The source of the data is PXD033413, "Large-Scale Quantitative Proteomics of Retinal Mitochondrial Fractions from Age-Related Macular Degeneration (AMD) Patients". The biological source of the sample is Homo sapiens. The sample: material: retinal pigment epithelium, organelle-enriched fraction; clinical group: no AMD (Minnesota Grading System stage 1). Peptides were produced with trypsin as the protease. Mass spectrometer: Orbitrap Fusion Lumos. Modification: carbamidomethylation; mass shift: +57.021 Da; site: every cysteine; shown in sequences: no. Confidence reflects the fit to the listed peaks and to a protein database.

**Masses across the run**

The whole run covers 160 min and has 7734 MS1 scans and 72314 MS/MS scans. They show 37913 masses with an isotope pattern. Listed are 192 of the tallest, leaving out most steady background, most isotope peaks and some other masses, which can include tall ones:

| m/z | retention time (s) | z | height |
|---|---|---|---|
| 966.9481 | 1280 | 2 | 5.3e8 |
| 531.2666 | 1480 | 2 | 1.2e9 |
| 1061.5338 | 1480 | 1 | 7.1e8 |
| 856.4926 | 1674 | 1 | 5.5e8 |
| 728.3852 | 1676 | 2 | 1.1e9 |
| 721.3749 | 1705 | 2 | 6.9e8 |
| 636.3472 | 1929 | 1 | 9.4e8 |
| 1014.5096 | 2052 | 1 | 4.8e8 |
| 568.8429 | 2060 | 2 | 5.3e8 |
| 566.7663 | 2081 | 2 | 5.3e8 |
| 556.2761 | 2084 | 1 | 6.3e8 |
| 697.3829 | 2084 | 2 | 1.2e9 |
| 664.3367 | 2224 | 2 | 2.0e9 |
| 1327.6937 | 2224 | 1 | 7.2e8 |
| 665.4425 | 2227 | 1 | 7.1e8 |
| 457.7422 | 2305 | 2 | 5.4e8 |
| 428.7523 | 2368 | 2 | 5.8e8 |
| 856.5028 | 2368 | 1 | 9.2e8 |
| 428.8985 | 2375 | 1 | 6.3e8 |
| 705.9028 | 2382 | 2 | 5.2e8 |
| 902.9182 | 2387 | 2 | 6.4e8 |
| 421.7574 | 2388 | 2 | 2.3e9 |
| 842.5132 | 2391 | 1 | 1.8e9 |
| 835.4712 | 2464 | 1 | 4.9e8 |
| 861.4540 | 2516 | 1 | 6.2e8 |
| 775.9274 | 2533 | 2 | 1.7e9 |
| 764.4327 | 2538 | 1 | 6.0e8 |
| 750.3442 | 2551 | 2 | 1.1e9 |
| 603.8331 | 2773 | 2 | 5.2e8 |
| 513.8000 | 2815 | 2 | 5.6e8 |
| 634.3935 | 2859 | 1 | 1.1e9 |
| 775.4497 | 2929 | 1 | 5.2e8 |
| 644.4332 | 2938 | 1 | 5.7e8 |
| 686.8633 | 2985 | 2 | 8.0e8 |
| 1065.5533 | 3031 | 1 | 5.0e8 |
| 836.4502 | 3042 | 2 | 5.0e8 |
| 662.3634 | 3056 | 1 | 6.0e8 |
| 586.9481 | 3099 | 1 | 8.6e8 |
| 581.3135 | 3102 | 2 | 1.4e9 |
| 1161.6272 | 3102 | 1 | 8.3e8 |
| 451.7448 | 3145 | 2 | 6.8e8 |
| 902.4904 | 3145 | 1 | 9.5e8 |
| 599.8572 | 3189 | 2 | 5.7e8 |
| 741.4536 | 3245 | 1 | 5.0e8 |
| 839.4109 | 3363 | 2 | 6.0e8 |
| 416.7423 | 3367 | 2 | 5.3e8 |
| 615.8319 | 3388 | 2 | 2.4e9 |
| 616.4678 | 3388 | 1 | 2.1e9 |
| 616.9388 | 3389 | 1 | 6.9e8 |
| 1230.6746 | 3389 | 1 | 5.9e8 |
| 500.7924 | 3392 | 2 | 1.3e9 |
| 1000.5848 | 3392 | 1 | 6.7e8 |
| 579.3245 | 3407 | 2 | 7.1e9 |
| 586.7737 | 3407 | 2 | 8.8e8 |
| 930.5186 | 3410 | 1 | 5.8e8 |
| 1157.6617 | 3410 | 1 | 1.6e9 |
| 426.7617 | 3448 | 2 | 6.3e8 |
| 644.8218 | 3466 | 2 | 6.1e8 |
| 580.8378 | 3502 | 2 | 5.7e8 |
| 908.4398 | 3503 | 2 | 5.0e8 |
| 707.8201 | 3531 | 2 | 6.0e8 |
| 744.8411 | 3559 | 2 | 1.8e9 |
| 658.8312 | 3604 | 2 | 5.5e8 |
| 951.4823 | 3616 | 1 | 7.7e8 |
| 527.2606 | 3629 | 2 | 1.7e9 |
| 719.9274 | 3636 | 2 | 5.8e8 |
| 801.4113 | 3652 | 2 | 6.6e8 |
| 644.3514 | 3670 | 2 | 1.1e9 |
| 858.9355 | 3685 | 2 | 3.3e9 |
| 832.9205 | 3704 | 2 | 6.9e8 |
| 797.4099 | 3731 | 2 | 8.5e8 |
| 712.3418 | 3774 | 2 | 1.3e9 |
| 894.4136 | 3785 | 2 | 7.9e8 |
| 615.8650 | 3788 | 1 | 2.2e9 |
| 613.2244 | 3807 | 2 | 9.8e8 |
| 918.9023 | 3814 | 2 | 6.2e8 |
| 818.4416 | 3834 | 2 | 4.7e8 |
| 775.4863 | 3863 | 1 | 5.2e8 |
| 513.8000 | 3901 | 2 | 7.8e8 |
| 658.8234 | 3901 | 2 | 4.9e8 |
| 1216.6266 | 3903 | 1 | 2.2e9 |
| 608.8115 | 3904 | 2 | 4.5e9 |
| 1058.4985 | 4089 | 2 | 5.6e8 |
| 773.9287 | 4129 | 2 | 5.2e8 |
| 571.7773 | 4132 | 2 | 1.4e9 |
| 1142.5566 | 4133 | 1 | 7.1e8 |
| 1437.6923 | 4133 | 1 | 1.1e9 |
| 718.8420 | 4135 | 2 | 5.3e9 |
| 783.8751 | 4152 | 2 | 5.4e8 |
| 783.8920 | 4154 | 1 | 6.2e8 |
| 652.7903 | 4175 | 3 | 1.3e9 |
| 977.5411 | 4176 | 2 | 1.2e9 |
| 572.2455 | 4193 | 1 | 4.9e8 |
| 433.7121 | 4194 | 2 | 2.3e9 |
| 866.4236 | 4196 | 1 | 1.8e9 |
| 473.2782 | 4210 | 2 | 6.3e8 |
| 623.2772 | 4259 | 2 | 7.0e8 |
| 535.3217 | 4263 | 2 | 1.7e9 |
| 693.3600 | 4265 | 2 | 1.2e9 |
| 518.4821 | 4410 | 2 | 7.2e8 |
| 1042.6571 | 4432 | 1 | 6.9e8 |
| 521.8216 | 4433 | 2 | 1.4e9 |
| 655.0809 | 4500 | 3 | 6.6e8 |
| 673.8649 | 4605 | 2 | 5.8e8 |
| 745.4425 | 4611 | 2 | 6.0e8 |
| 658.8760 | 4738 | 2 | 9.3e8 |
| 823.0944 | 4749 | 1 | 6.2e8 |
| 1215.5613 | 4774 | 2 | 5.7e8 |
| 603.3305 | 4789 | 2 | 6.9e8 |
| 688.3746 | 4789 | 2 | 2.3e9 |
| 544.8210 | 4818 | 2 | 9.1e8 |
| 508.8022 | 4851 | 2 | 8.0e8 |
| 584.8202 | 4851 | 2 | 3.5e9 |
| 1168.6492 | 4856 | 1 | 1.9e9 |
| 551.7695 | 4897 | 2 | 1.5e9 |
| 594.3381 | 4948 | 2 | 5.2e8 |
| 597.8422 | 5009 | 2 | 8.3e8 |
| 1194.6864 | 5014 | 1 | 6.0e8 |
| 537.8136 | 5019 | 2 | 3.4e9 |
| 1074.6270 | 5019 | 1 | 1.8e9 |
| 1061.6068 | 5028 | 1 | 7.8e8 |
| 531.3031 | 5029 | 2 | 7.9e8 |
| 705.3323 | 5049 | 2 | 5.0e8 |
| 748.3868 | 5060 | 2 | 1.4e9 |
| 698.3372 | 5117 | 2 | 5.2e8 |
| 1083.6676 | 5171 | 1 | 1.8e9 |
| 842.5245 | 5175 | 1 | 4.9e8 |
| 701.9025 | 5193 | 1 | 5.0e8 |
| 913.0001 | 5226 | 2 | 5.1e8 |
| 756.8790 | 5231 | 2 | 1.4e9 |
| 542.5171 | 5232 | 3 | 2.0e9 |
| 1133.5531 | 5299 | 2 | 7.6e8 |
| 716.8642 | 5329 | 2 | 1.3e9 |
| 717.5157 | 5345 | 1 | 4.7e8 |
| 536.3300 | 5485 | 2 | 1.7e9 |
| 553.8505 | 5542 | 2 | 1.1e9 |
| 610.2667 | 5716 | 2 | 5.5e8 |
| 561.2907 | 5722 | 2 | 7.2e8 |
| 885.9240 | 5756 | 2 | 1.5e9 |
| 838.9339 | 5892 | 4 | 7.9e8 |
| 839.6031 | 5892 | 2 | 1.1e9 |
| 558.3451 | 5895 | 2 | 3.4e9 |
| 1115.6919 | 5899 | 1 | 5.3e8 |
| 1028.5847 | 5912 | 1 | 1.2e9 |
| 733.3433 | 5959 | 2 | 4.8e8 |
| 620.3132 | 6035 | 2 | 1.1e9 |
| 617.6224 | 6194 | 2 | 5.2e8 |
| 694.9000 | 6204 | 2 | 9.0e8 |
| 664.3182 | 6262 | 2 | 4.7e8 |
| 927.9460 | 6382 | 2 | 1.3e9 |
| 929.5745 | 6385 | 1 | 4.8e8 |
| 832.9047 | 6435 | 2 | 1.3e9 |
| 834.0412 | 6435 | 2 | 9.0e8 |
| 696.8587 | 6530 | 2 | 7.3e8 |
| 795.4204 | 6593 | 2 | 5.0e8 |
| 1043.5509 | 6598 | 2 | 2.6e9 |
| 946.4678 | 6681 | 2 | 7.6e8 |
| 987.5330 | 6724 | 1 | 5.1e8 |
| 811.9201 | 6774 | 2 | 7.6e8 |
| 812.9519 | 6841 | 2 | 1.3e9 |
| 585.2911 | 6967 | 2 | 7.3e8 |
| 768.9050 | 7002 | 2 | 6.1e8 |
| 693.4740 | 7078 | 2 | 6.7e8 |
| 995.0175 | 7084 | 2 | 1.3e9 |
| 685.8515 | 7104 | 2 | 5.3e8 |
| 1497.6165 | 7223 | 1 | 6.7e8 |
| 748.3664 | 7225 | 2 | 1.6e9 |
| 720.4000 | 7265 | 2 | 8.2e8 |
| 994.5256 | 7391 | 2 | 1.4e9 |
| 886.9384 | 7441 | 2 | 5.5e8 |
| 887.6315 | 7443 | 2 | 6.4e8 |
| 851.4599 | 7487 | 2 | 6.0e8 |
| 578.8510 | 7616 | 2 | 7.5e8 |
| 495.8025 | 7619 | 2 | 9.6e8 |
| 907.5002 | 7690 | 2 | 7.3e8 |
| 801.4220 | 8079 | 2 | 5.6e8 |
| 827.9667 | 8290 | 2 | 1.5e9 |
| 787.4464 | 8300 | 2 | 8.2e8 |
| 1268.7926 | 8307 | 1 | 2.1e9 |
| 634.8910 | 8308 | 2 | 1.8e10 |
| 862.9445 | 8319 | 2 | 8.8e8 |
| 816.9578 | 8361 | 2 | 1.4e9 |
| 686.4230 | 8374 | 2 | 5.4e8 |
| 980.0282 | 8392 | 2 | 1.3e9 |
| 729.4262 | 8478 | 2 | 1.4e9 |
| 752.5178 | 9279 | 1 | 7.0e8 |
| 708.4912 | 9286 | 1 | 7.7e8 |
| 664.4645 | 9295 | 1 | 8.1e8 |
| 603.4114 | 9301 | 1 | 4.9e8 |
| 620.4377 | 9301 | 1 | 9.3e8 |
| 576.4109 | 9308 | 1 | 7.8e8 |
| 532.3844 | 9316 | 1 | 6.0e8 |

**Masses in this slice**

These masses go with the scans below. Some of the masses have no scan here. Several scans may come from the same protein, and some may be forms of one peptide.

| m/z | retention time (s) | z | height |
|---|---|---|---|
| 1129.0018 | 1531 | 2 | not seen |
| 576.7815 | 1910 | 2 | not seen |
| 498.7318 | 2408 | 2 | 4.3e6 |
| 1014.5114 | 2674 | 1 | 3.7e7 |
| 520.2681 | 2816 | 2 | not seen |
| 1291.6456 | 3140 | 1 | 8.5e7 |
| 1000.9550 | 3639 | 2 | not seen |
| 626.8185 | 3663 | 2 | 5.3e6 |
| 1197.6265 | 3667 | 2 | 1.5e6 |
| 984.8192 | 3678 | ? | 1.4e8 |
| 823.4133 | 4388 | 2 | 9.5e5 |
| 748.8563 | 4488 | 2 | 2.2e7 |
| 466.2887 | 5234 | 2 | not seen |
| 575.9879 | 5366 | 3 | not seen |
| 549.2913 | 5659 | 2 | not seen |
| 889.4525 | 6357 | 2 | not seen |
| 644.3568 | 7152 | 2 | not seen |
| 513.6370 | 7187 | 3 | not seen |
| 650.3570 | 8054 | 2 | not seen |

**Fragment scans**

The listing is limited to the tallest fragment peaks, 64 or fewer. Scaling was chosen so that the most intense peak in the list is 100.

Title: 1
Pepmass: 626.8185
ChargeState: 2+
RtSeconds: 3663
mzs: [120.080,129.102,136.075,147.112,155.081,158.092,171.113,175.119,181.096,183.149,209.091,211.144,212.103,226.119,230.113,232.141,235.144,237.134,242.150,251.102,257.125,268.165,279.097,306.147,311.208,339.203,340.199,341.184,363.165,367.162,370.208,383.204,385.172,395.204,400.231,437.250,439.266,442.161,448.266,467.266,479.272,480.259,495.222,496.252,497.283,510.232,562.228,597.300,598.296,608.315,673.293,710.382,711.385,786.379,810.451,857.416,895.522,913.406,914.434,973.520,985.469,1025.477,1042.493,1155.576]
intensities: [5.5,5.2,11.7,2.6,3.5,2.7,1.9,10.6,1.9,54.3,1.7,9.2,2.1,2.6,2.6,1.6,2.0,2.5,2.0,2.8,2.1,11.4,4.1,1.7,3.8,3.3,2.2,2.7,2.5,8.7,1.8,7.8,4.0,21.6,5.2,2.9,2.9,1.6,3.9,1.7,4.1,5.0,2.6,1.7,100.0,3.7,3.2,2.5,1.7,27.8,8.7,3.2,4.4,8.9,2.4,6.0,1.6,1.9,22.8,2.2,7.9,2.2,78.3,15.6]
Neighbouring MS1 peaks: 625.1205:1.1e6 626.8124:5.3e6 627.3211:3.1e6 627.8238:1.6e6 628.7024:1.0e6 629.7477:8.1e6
Matches:
  PIGAGALYDYGR - 99%
Fragment annotation: 1042.493 -> y10+; 183.149 -> a2+; 914.434 -> y8+; 395.204 -> y3+; 1155.576 -> y11+; 136.075 -> imm(Y); 268.165 -> b3+; 175.119 -> y1+; 211.144 -> b2+; 786.379 -> y6+; 673.293 -> y5+; 985.469 -> y9+; 857.416 -> y7+; 279.097 -> internal YD; 311.208 -> a4+; 510.232 -> y4+; 339.203 -> b4+; 439.266 -> a6+; 251.102 -> internal YD-CO; 158.092 -> y1-NH3+; 1025.477 -> y10-NH3+; 257.125 -> internal GAGA; 242.150 -> internal IGA; 171.113 -> internal IG; 467.266 -> b6+; 232.141 -> y2+; 442.161 -> internal YDY

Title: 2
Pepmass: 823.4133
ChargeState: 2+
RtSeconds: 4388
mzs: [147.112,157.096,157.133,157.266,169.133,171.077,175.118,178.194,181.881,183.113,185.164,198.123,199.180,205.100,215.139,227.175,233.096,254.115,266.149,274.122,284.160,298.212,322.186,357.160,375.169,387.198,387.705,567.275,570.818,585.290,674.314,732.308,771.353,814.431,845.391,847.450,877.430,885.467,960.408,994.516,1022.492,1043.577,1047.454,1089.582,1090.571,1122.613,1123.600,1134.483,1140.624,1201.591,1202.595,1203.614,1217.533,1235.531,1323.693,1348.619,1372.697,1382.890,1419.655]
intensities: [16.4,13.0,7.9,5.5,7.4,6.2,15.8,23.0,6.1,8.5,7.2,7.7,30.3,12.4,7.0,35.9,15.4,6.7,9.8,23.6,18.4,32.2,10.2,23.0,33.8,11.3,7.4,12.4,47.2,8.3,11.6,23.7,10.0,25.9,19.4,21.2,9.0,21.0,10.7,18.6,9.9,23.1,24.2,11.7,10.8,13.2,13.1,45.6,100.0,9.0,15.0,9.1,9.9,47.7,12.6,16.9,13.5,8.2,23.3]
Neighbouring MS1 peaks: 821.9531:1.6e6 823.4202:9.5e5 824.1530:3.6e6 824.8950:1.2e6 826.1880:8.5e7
Matches:
  LLALTSSDLGCQPS[Formyl]R - 85%
Fragment annotation: 1235.531 -> y11+; 1134.483 -> y10+; 227.175 -> b2+; 298.212 -> b3+; 199.180 -> a2+; 1047.454 -> y9+; 732.308 -> y6+; 1419.655 -> y13+; 845.391 -> y7+; 1348.619 -> y12+; 175.118 -> y1+; 387.198 -> y3+

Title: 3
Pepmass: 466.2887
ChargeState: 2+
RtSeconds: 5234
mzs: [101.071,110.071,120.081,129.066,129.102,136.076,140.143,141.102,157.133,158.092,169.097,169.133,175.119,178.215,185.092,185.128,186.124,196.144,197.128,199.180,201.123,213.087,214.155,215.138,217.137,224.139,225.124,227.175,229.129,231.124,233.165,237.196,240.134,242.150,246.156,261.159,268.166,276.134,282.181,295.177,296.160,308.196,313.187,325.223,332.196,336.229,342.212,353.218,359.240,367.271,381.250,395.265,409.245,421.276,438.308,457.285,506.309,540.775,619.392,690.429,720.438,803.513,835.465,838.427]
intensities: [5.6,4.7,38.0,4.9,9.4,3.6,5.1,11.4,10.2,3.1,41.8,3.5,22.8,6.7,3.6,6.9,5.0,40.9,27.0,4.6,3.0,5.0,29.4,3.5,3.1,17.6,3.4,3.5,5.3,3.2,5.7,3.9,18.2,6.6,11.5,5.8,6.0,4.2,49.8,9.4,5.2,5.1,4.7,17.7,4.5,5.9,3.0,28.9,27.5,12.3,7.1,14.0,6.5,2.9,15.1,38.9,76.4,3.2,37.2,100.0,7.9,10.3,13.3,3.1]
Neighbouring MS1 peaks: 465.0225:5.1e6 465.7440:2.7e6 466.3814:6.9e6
Matches:
  QLALFLAR - 99%
Fragment annotation: 690.429 -> y6+; 506.309 -> y4+; 457.285 -> prec-H2O++; 120.081 -> imm(F); 619.392 -> y5+; 214.155 -> a2+; 359.240 -> y3+; 175.119 -> y1+; 224.139 -> b2-H2O+; 246.156 -> y2+; 803.513 -> y7+; 157.133 -> internal LA-CO; 295.177 -> b3-H2O+; 185.128 -> internal LA; 242.150 -> b2+; 409.245 -> b4-NH3+; 261.159 -> internal LF; 233.165 -> internal LF-CO; 101.071 -> a1+; 229.129 -> y2-NH3+; 296.160 -> b3-NH3+; 313.187 -> b3+; 332.196 -> internal ALF; 225.124 -> b2-NH3+; 158.092 -> y1-NH3+; 342.212 -> y3-NH3+

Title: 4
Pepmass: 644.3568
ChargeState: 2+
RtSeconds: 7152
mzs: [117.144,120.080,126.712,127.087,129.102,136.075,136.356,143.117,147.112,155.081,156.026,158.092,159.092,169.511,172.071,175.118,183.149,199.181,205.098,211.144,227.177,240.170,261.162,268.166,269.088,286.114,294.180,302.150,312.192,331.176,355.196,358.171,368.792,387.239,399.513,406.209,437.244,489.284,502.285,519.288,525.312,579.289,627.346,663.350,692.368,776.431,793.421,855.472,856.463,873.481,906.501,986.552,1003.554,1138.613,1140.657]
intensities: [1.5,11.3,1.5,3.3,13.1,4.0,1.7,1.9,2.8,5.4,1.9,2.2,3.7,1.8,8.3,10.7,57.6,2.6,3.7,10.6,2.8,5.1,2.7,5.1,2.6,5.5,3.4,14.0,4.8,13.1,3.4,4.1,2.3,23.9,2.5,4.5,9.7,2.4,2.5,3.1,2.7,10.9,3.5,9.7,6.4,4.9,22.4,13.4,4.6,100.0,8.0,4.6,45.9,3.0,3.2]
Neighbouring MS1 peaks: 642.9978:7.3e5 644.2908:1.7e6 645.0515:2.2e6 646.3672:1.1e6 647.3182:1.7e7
Matches:
  FGPIPLGSLGW[Oxidation]K - 75%
Fragment annotation: 873.481 -> y8+; 302.150 -> b3+; 855.472 -> y8-H2O+; 331.176 -> y2-H2O+; 129.102 -> y1-H2O+; 120.080 -> imm(F); 663.350 -> y6+; 437.244 -> y8++; 268.166 -> internal GPI; 776.431 -> y7+; 856.463 -> y8-NH3+; 986.552 -> y9+; 406.209 -> y3+; 205.098 -> b2+; 159.092 -> imm(W); 355.196 -> internal PLGS; 1140.657 -> y11+; 519.288 -> y4+; 147.112 -> y1+

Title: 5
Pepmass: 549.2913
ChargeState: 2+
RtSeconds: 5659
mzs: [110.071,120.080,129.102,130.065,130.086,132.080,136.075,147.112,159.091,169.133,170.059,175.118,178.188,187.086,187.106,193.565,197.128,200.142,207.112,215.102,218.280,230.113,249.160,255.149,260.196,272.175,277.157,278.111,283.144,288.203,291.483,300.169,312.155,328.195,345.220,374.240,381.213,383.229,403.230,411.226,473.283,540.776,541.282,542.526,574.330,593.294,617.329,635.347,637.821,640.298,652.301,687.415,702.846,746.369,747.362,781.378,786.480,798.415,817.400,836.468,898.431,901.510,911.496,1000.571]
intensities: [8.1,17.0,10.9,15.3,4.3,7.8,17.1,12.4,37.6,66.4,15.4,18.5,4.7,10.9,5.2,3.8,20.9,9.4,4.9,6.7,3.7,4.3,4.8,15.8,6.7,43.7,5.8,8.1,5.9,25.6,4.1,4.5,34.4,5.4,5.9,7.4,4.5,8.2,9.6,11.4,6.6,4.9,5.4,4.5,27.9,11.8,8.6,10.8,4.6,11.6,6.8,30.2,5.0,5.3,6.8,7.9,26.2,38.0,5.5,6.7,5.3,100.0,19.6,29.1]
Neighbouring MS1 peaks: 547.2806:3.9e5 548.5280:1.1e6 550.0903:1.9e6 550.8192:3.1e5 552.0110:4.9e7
Matches:
  WIYNFNIK - 99%
Fragment annotation: 272.175 -> a2+; 798.415 -> y6+; 159.091 -> imm(W); 911.496 -> y7+; 136.075 -> imm(Y); 120.080 -> imm(F); 147.112 -> y1+; 129.102 -> y1-H2O+; 635.347 -> y5+; 781.378 -> y6-NH3+; 374.240 -> y3+; 260.196 -> y2+; 541.282 -> prec-NH3++ isotope; 540.776 -> prec-NH3++; 300.169 -> b2+; 130.086 -> y1-NH3+

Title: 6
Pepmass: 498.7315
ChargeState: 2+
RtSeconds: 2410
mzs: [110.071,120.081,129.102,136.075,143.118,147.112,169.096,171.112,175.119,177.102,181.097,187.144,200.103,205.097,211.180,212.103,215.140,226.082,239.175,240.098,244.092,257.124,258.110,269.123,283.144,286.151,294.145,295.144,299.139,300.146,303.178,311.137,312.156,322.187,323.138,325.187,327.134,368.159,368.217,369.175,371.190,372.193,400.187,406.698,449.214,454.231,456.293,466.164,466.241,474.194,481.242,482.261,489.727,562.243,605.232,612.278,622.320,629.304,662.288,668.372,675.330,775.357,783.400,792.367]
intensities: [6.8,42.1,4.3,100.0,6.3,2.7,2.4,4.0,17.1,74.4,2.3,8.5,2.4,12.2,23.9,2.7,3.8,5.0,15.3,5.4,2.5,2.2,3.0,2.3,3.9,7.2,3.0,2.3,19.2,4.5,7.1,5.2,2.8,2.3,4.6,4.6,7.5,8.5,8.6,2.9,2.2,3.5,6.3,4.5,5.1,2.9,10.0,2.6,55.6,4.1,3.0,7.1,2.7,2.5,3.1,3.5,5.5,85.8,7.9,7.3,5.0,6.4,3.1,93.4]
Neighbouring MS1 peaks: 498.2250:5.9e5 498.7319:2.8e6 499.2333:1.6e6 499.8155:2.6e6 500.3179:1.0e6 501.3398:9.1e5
Matches:
  GFYYYQR - 99%
Fragment annotation: 136.075 -> imm(Y); 792.367 -> y5+; 629.304 -> y4+; 177.102 -> a2+; 466.241 -> y3+; 120.081 -> imm(F); 299.139 -> internal YY-CO; 175.119 -> y1+; 205.097 -> b2+; 368.159 -> b3+; 327.134 -> internal YY; 286.151 -> y2-NH3+; 303.178 -> y2+; 311.137 -> internal FY; 449.214 -> y3-NH3+; 283.144 -> internal FY-CO; 612.278 -> y4-NH3+; 489.727 -> prec-H2O++

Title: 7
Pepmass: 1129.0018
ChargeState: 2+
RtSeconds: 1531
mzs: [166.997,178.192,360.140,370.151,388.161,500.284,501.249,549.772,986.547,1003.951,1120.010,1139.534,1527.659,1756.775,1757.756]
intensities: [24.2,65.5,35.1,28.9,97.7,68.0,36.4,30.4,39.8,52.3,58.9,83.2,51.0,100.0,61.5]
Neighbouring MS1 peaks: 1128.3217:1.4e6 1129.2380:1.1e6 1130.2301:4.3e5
Matches:
  SYHITQSGEN[Deamidated]GKEETQYER - 90%
Fragment annotation: 1756.775 -> y15+; 388.161 -> b3+; 1139.534 -> y9+; 1120.010 -> prec-H2O++; 1003.951 -> y17++; 1527.659 -> y13+; 501.249 -> b4+; 360.140 -> internal EET; 370.151 -> b3-H2O+

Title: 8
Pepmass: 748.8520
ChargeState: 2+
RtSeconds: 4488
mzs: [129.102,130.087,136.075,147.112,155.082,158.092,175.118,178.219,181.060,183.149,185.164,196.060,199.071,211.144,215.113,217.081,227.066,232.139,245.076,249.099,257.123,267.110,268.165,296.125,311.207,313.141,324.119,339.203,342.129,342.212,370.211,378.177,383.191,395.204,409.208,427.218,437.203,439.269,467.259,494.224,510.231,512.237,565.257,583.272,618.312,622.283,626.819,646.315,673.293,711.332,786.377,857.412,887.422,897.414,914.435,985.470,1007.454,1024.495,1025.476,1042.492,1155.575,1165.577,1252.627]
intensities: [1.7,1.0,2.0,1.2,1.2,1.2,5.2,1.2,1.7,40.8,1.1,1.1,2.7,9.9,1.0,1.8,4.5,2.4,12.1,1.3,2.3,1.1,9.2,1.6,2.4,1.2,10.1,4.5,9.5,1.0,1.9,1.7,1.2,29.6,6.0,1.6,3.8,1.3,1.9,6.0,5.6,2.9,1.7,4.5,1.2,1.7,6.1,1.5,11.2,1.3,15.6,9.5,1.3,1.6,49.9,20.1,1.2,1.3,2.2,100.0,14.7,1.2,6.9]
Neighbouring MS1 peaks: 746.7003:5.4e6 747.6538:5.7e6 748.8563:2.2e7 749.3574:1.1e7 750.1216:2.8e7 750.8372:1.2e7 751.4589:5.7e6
Relative to scan 1, this peptide measures about 244.07 Da heavier. The peaks in common include scan 1's y4+, y5+, y6+, y7+, y8+, y9+, y10+ and y11+. Shifted by that mass: scan 1's b3+ to 512.237 (b5+ here), b4+ to 583.272 (b6+ here), b6+ to 711.332 (b8+ here).
Matches:
  EDPIGAGALYDYGR - 99%
Fragment annotation: 1042.492 -> y10+; 914.435 -> y8+; 183.149 -> internal PI-CO; 395.204 -> y3+; 985.470 -> y9+; 786.377 -> y6+; 1155.575 -> y11+; 245.076 -> b2+; 673.293 -> y5+; 324.119 -> b3-H2O+; 211.144 -> internal PI; 342.129 -> b3+; 857.412 -> y7+; 268.165 -> internal PIG; 1252.627 -> y12+; 626.819 -> y12++; 494.224 -> b5-H2O+; 510.231 -> y4+; 175.118 -> y1+; 227.066 -> b2-H2O+; 583.272 -> b6+; 339.203 -> internal PIGA; 437.203 -> b4-H2O+; 512.237 -> b5+; 232.139 -> y2+; 257.123 -> internal GAGA; 1025.476 -> y10-NH3+; 136.075 -> imm(Y); 467.259 -> internal PIGAGA; 217.081 -> a2+; 622.283 -> b7-H2O+; 565.257 -> b6-H2O+; 378.177 -> y3-NH3+; 897.414 -> y8-NH3+; 711.332 -> b8+; 383.191 -> internal DPIG; 158.092 -> y1-NH3+; 215.113 -> y2-NH3+

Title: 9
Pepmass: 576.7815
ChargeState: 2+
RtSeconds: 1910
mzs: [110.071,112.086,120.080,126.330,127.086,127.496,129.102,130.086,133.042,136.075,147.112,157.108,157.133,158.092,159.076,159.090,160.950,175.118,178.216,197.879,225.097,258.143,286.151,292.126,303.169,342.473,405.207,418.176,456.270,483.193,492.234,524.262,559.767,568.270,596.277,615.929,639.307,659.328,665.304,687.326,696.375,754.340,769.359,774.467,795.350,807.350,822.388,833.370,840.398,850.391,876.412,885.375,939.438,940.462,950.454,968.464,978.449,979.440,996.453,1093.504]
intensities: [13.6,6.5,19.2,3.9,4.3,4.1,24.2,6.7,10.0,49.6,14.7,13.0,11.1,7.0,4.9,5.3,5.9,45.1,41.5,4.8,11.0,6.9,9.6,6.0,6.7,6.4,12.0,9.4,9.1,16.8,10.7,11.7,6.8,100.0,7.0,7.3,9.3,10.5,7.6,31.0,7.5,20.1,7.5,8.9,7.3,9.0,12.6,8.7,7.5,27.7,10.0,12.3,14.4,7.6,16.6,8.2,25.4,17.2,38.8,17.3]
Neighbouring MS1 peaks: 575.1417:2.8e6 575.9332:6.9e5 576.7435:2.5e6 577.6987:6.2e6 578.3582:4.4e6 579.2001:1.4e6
Matches:
  RGFYYYQR - 99%
Fragment annotation: 568.270 -> prec-NH3++; 136.075 -> imm(Y); 175.118 -> y1+; 996.453 -> y7+; 687.326 -> b5+; 850.391 -> b6+; 978.449 -> b7+; 120.080 -> imm(F); 979.440 -> y7-NH3+; 950.454 -> a7+; 939.438 -> y6+; 157.108 -> y1-H2O+; 524.262 -> b4+; 659.328 -> a5+; 286.151 -> y2-NH3+; 833.370 -> b6-NH3+; 158.092 -> y1-NH3+; 112.086 -> imm(R-NH3)

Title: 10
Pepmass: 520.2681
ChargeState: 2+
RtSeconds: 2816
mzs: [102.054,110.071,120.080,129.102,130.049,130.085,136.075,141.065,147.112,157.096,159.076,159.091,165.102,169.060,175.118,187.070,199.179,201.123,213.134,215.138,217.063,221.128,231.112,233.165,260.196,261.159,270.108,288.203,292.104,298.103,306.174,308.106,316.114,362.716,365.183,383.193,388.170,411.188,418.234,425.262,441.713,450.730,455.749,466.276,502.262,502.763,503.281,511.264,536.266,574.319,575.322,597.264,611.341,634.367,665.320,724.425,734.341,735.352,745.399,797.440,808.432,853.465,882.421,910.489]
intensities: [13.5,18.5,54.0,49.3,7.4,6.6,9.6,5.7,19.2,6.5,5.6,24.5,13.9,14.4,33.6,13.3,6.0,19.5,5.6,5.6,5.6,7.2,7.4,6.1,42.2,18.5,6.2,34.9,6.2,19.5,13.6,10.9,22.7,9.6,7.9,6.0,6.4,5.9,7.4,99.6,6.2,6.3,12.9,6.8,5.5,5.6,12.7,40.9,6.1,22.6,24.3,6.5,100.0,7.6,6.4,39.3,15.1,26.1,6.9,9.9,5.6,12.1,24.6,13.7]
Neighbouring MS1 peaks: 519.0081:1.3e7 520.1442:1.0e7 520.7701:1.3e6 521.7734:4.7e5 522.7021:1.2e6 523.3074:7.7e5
Matches:
  EGELWHIR - 99%
Fragment annotation: 611.341 -> y4+; 425.262 -> y3+; 511.264 -> prec-H2O++; 724.425 -> y5+; 288.203 -> y2+; 175.118 -> y1+; 159.091 -> imm(W); 316.114 -> b3+; 298.103 -> b3-H2O+; 110.071 -> imm(H); 169.060 -> b2-H2O+; 910.489 -> y7+; 306.174 -> y4++; 102.054 -> a1+; 187.070 -> b2+; 455.749 -> y7++; 853.465 -> y6+; 362.716 -> y5++; 418.234 -> y6-H2O++; 597.264 -> b5-H2O+; 411.188 -> b4-H2O+; 159.076 -> a2+

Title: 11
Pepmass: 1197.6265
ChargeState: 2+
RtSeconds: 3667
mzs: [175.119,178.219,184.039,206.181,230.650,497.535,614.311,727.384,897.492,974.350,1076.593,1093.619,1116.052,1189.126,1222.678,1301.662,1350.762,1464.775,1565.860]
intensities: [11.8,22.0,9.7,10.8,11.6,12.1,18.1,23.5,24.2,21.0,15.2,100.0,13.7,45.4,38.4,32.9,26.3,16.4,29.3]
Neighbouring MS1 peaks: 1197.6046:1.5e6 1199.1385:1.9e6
Matches:
  IWNSSLQTNKEPVGILTSNHR - 90%
Fragment annotation: 1093.619 -> y10+; 1189.126 -> prec-NH3++; 1222.678 -> y11+; 1301.662 -> b11+; 1565.860 -> y14+; 1350.762 -> y12+; 897.492 -> y8+; 727.384 -> y6+; 614.311 -> y5+; 1464.775 -> y13+; 1076.593 -> y10-NH3+; 175.119 -> y1+

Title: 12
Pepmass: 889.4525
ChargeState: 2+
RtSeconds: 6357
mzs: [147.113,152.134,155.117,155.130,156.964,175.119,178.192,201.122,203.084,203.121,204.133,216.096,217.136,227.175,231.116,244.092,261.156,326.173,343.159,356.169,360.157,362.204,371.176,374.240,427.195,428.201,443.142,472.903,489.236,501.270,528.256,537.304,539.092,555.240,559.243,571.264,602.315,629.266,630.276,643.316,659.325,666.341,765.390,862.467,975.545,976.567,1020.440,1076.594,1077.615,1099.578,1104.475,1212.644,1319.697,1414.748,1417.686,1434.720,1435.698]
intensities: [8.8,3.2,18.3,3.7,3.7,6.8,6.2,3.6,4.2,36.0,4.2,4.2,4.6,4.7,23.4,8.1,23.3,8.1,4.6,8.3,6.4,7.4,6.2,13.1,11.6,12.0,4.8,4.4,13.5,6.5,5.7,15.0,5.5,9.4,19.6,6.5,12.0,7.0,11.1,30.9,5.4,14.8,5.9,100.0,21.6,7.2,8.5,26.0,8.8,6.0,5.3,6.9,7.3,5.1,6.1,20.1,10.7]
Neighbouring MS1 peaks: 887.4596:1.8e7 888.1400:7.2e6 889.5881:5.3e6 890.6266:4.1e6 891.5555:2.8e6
Matches:
  VMIDNETLPVEYLGGK - 99%
Fragment annotation: 862.467 -> y8+; 203.121 -> a2+; 1076.594 -> y10+; 231.116 -> b2+; 261.156 -> y3+; 975.545 -> y9+; 1434.720 -> y13+; 537.304 -> y5+; 666.341 -> y6+; 489.236 -> internal PVEY; 374.240 -> y4+; 602.315 -> internal PVEYL; 147.113 -> y1+; 326.173 -> internal PVE; 244.092 -> internal NE; 1319.697 -> y12+; 360.157 -> internal MID; 1417.686 -> y13-NH3+; 765.390 -> y14-H2O++; 343.159 -> internal IDN; 204.133 -> y2+; 216.096 -> internal NE-CO

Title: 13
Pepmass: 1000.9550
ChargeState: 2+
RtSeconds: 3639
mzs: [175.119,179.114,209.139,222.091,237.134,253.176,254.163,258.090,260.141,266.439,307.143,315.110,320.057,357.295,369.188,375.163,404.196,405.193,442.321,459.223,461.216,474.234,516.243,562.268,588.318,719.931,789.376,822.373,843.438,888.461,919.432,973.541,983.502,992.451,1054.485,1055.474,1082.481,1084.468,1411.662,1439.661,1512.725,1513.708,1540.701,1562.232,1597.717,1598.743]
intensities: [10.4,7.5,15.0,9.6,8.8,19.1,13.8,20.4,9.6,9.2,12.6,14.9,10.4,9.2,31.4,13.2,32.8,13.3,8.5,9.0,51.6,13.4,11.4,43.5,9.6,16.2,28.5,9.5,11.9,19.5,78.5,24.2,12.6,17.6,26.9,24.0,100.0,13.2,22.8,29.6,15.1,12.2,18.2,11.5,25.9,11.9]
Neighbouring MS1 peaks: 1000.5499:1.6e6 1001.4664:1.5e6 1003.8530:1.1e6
Matches: unknown

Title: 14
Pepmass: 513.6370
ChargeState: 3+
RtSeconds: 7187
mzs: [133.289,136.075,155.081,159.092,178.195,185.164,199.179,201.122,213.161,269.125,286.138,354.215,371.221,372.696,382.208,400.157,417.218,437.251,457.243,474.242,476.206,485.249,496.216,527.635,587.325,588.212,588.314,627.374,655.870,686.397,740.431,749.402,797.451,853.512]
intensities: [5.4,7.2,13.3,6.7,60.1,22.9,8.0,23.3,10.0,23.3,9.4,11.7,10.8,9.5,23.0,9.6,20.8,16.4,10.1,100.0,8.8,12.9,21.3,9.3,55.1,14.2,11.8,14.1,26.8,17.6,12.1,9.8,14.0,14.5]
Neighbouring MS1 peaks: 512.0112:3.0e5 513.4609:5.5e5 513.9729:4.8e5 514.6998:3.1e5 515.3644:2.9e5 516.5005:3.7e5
Matches:
  VLTGNAIALVLGGGGAR - 90%
Fragment annotation: 474.242 -> y6+; 587.325 -> y7+; 185.164 -> a2+; 417.218 -> y5+; 686.397 -> y8+; 853.512 -> b9+; 740.431 -> b8+; 213.161 -> b2+

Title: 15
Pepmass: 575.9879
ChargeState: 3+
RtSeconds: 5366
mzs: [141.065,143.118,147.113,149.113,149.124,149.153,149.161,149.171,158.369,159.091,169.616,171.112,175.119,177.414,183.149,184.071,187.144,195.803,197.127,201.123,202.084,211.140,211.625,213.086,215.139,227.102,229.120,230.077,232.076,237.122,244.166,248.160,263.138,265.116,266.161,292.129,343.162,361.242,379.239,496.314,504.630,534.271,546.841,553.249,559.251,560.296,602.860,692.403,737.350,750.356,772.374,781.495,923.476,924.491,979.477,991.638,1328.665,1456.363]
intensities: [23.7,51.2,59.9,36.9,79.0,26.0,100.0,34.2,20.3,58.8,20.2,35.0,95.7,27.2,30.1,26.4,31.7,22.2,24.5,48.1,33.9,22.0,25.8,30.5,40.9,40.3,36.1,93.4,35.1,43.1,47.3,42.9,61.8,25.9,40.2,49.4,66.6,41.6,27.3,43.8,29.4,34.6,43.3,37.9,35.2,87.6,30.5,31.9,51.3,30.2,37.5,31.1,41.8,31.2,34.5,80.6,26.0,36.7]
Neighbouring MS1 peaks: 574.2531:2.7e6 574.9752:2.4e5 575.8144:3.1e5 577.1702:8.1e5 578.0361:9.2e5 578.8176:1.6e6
Matches:
  NDLYQTPLHLAVITK - 99%
Fragment annotation: 230.077 -> b2+; 991.638 -> y9+; 343.162 -> b3+; 147.113 -> y1+; 496.314 -> y9++; 546.841 -> y10++; 248.160 -> y2+; 361.242 -> y3+; 202.084 -> a2+; 692.403 -> y12++; 781.495 -> y7+

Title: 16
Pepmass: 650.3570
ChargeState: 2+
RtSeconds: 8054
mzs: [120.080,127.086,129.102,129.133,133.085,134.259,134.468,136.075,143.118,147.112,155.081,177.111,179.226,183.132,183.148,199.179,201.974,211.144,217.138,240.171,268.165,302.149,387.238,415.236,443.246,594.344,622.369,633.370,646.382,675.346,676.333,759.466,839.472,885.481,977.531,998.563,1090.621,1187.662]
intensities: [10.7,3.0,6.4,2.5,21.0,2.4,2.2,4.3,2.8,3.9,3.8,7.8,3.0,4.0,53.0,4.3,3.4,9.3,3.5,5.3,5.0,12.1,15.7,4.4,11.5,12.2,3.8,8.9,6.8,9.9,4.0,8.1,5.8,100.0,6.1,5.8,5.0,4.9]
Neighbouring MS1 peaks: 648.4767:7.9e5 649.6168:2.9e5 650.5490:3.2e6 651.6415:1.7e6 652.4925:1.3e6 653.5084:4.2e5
Matches:
  FGPIPLGS[Formyl]LGWK - 35%
Fragment annotation: 885.481 -> y8+; 183.148 -> internal PI-CO; 387.238 -> a4+; 302.149 -> b3+; 443.246 -> y8++; 120.080 -> imm(F); 675.346 -> y6+; 211.144 -> internal PI; 129.102 -> y1-H2O+; 998.563 -> y9+; 268.165 -> internal GPI; 415.236 -> b4+; 147.112 -> y1+; 155.081 -> internal GP; 127.086 -> internal GP-CO

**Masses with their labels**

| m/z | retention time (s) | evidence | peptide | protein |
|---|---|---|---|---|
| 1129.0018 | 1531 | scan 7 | SYHITQSGEN[Deamidated]GKEETQYER | MBOAT2 |
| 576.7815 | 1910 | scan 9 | RGFYYYQR | OPA1 |
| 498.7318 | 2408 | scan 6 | GFYYYQR | OPA1 |
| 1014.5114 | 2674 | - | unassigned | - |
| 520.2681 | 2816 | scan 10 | EGELWHIR | HHATL |
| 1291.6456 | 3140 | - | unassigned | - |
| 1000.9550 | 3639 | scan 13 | unassigned | - |
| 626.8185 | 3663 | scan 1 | PIGAGALYDYGR | MT-ND6 |
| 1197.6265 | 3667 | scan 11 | IWNSSLQTNKEPVGILTSNHR | CRAT |
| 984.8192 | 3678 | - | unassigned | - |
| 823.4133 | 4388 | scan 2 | LLALTSSDLGCQPS[Formyl]R | TMEM192 |
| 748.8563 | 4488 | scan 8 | EDPIGAGALYDYGR | MT-ND6 |
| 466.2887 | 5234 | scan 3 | QLALFLAR | ABHD16A |
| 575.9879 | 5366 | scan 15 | NDLYQTPLHLAVITK | NFKB1 |
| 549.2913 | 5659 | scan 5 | WIYNFNIK | DNAJC25 |
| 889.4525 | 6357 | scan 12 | VMIDNETLPVEYLGGK | CRAT |
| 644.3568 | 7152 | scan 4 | FGPIPLGSLGW[Oxidation]K (uncertain) | NDUFA9, if the peptide is right |
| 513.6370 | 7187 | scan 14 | VLTGNAIALVLGGGGAR | PNPLA7 |
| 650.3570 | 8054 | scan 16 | FGPIPLGS[Formyl]LGWK (only a guess) | NDUFA9, if the peptide is right |

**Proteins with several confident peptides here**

- Scans 1 and 8: 2 peptides of NADH-ubiquinone oxidoreductase chain 6 (MT-ND6, P03923). These scans cover residues 137-150 of its 174 residues.
- Scans 6 and 9: 2 peptides of Dynamin-like GTPase OPA1, mitochondrial (OPA1, O60313). These scans cover residues 858-865 of its 960 residues.
- Scans 11 and 12: 2 peptides of Carnitine O-acetyltransferase (CRAT, P43155). These scans cover residues 151-166 and 236-256 of its 626 residues.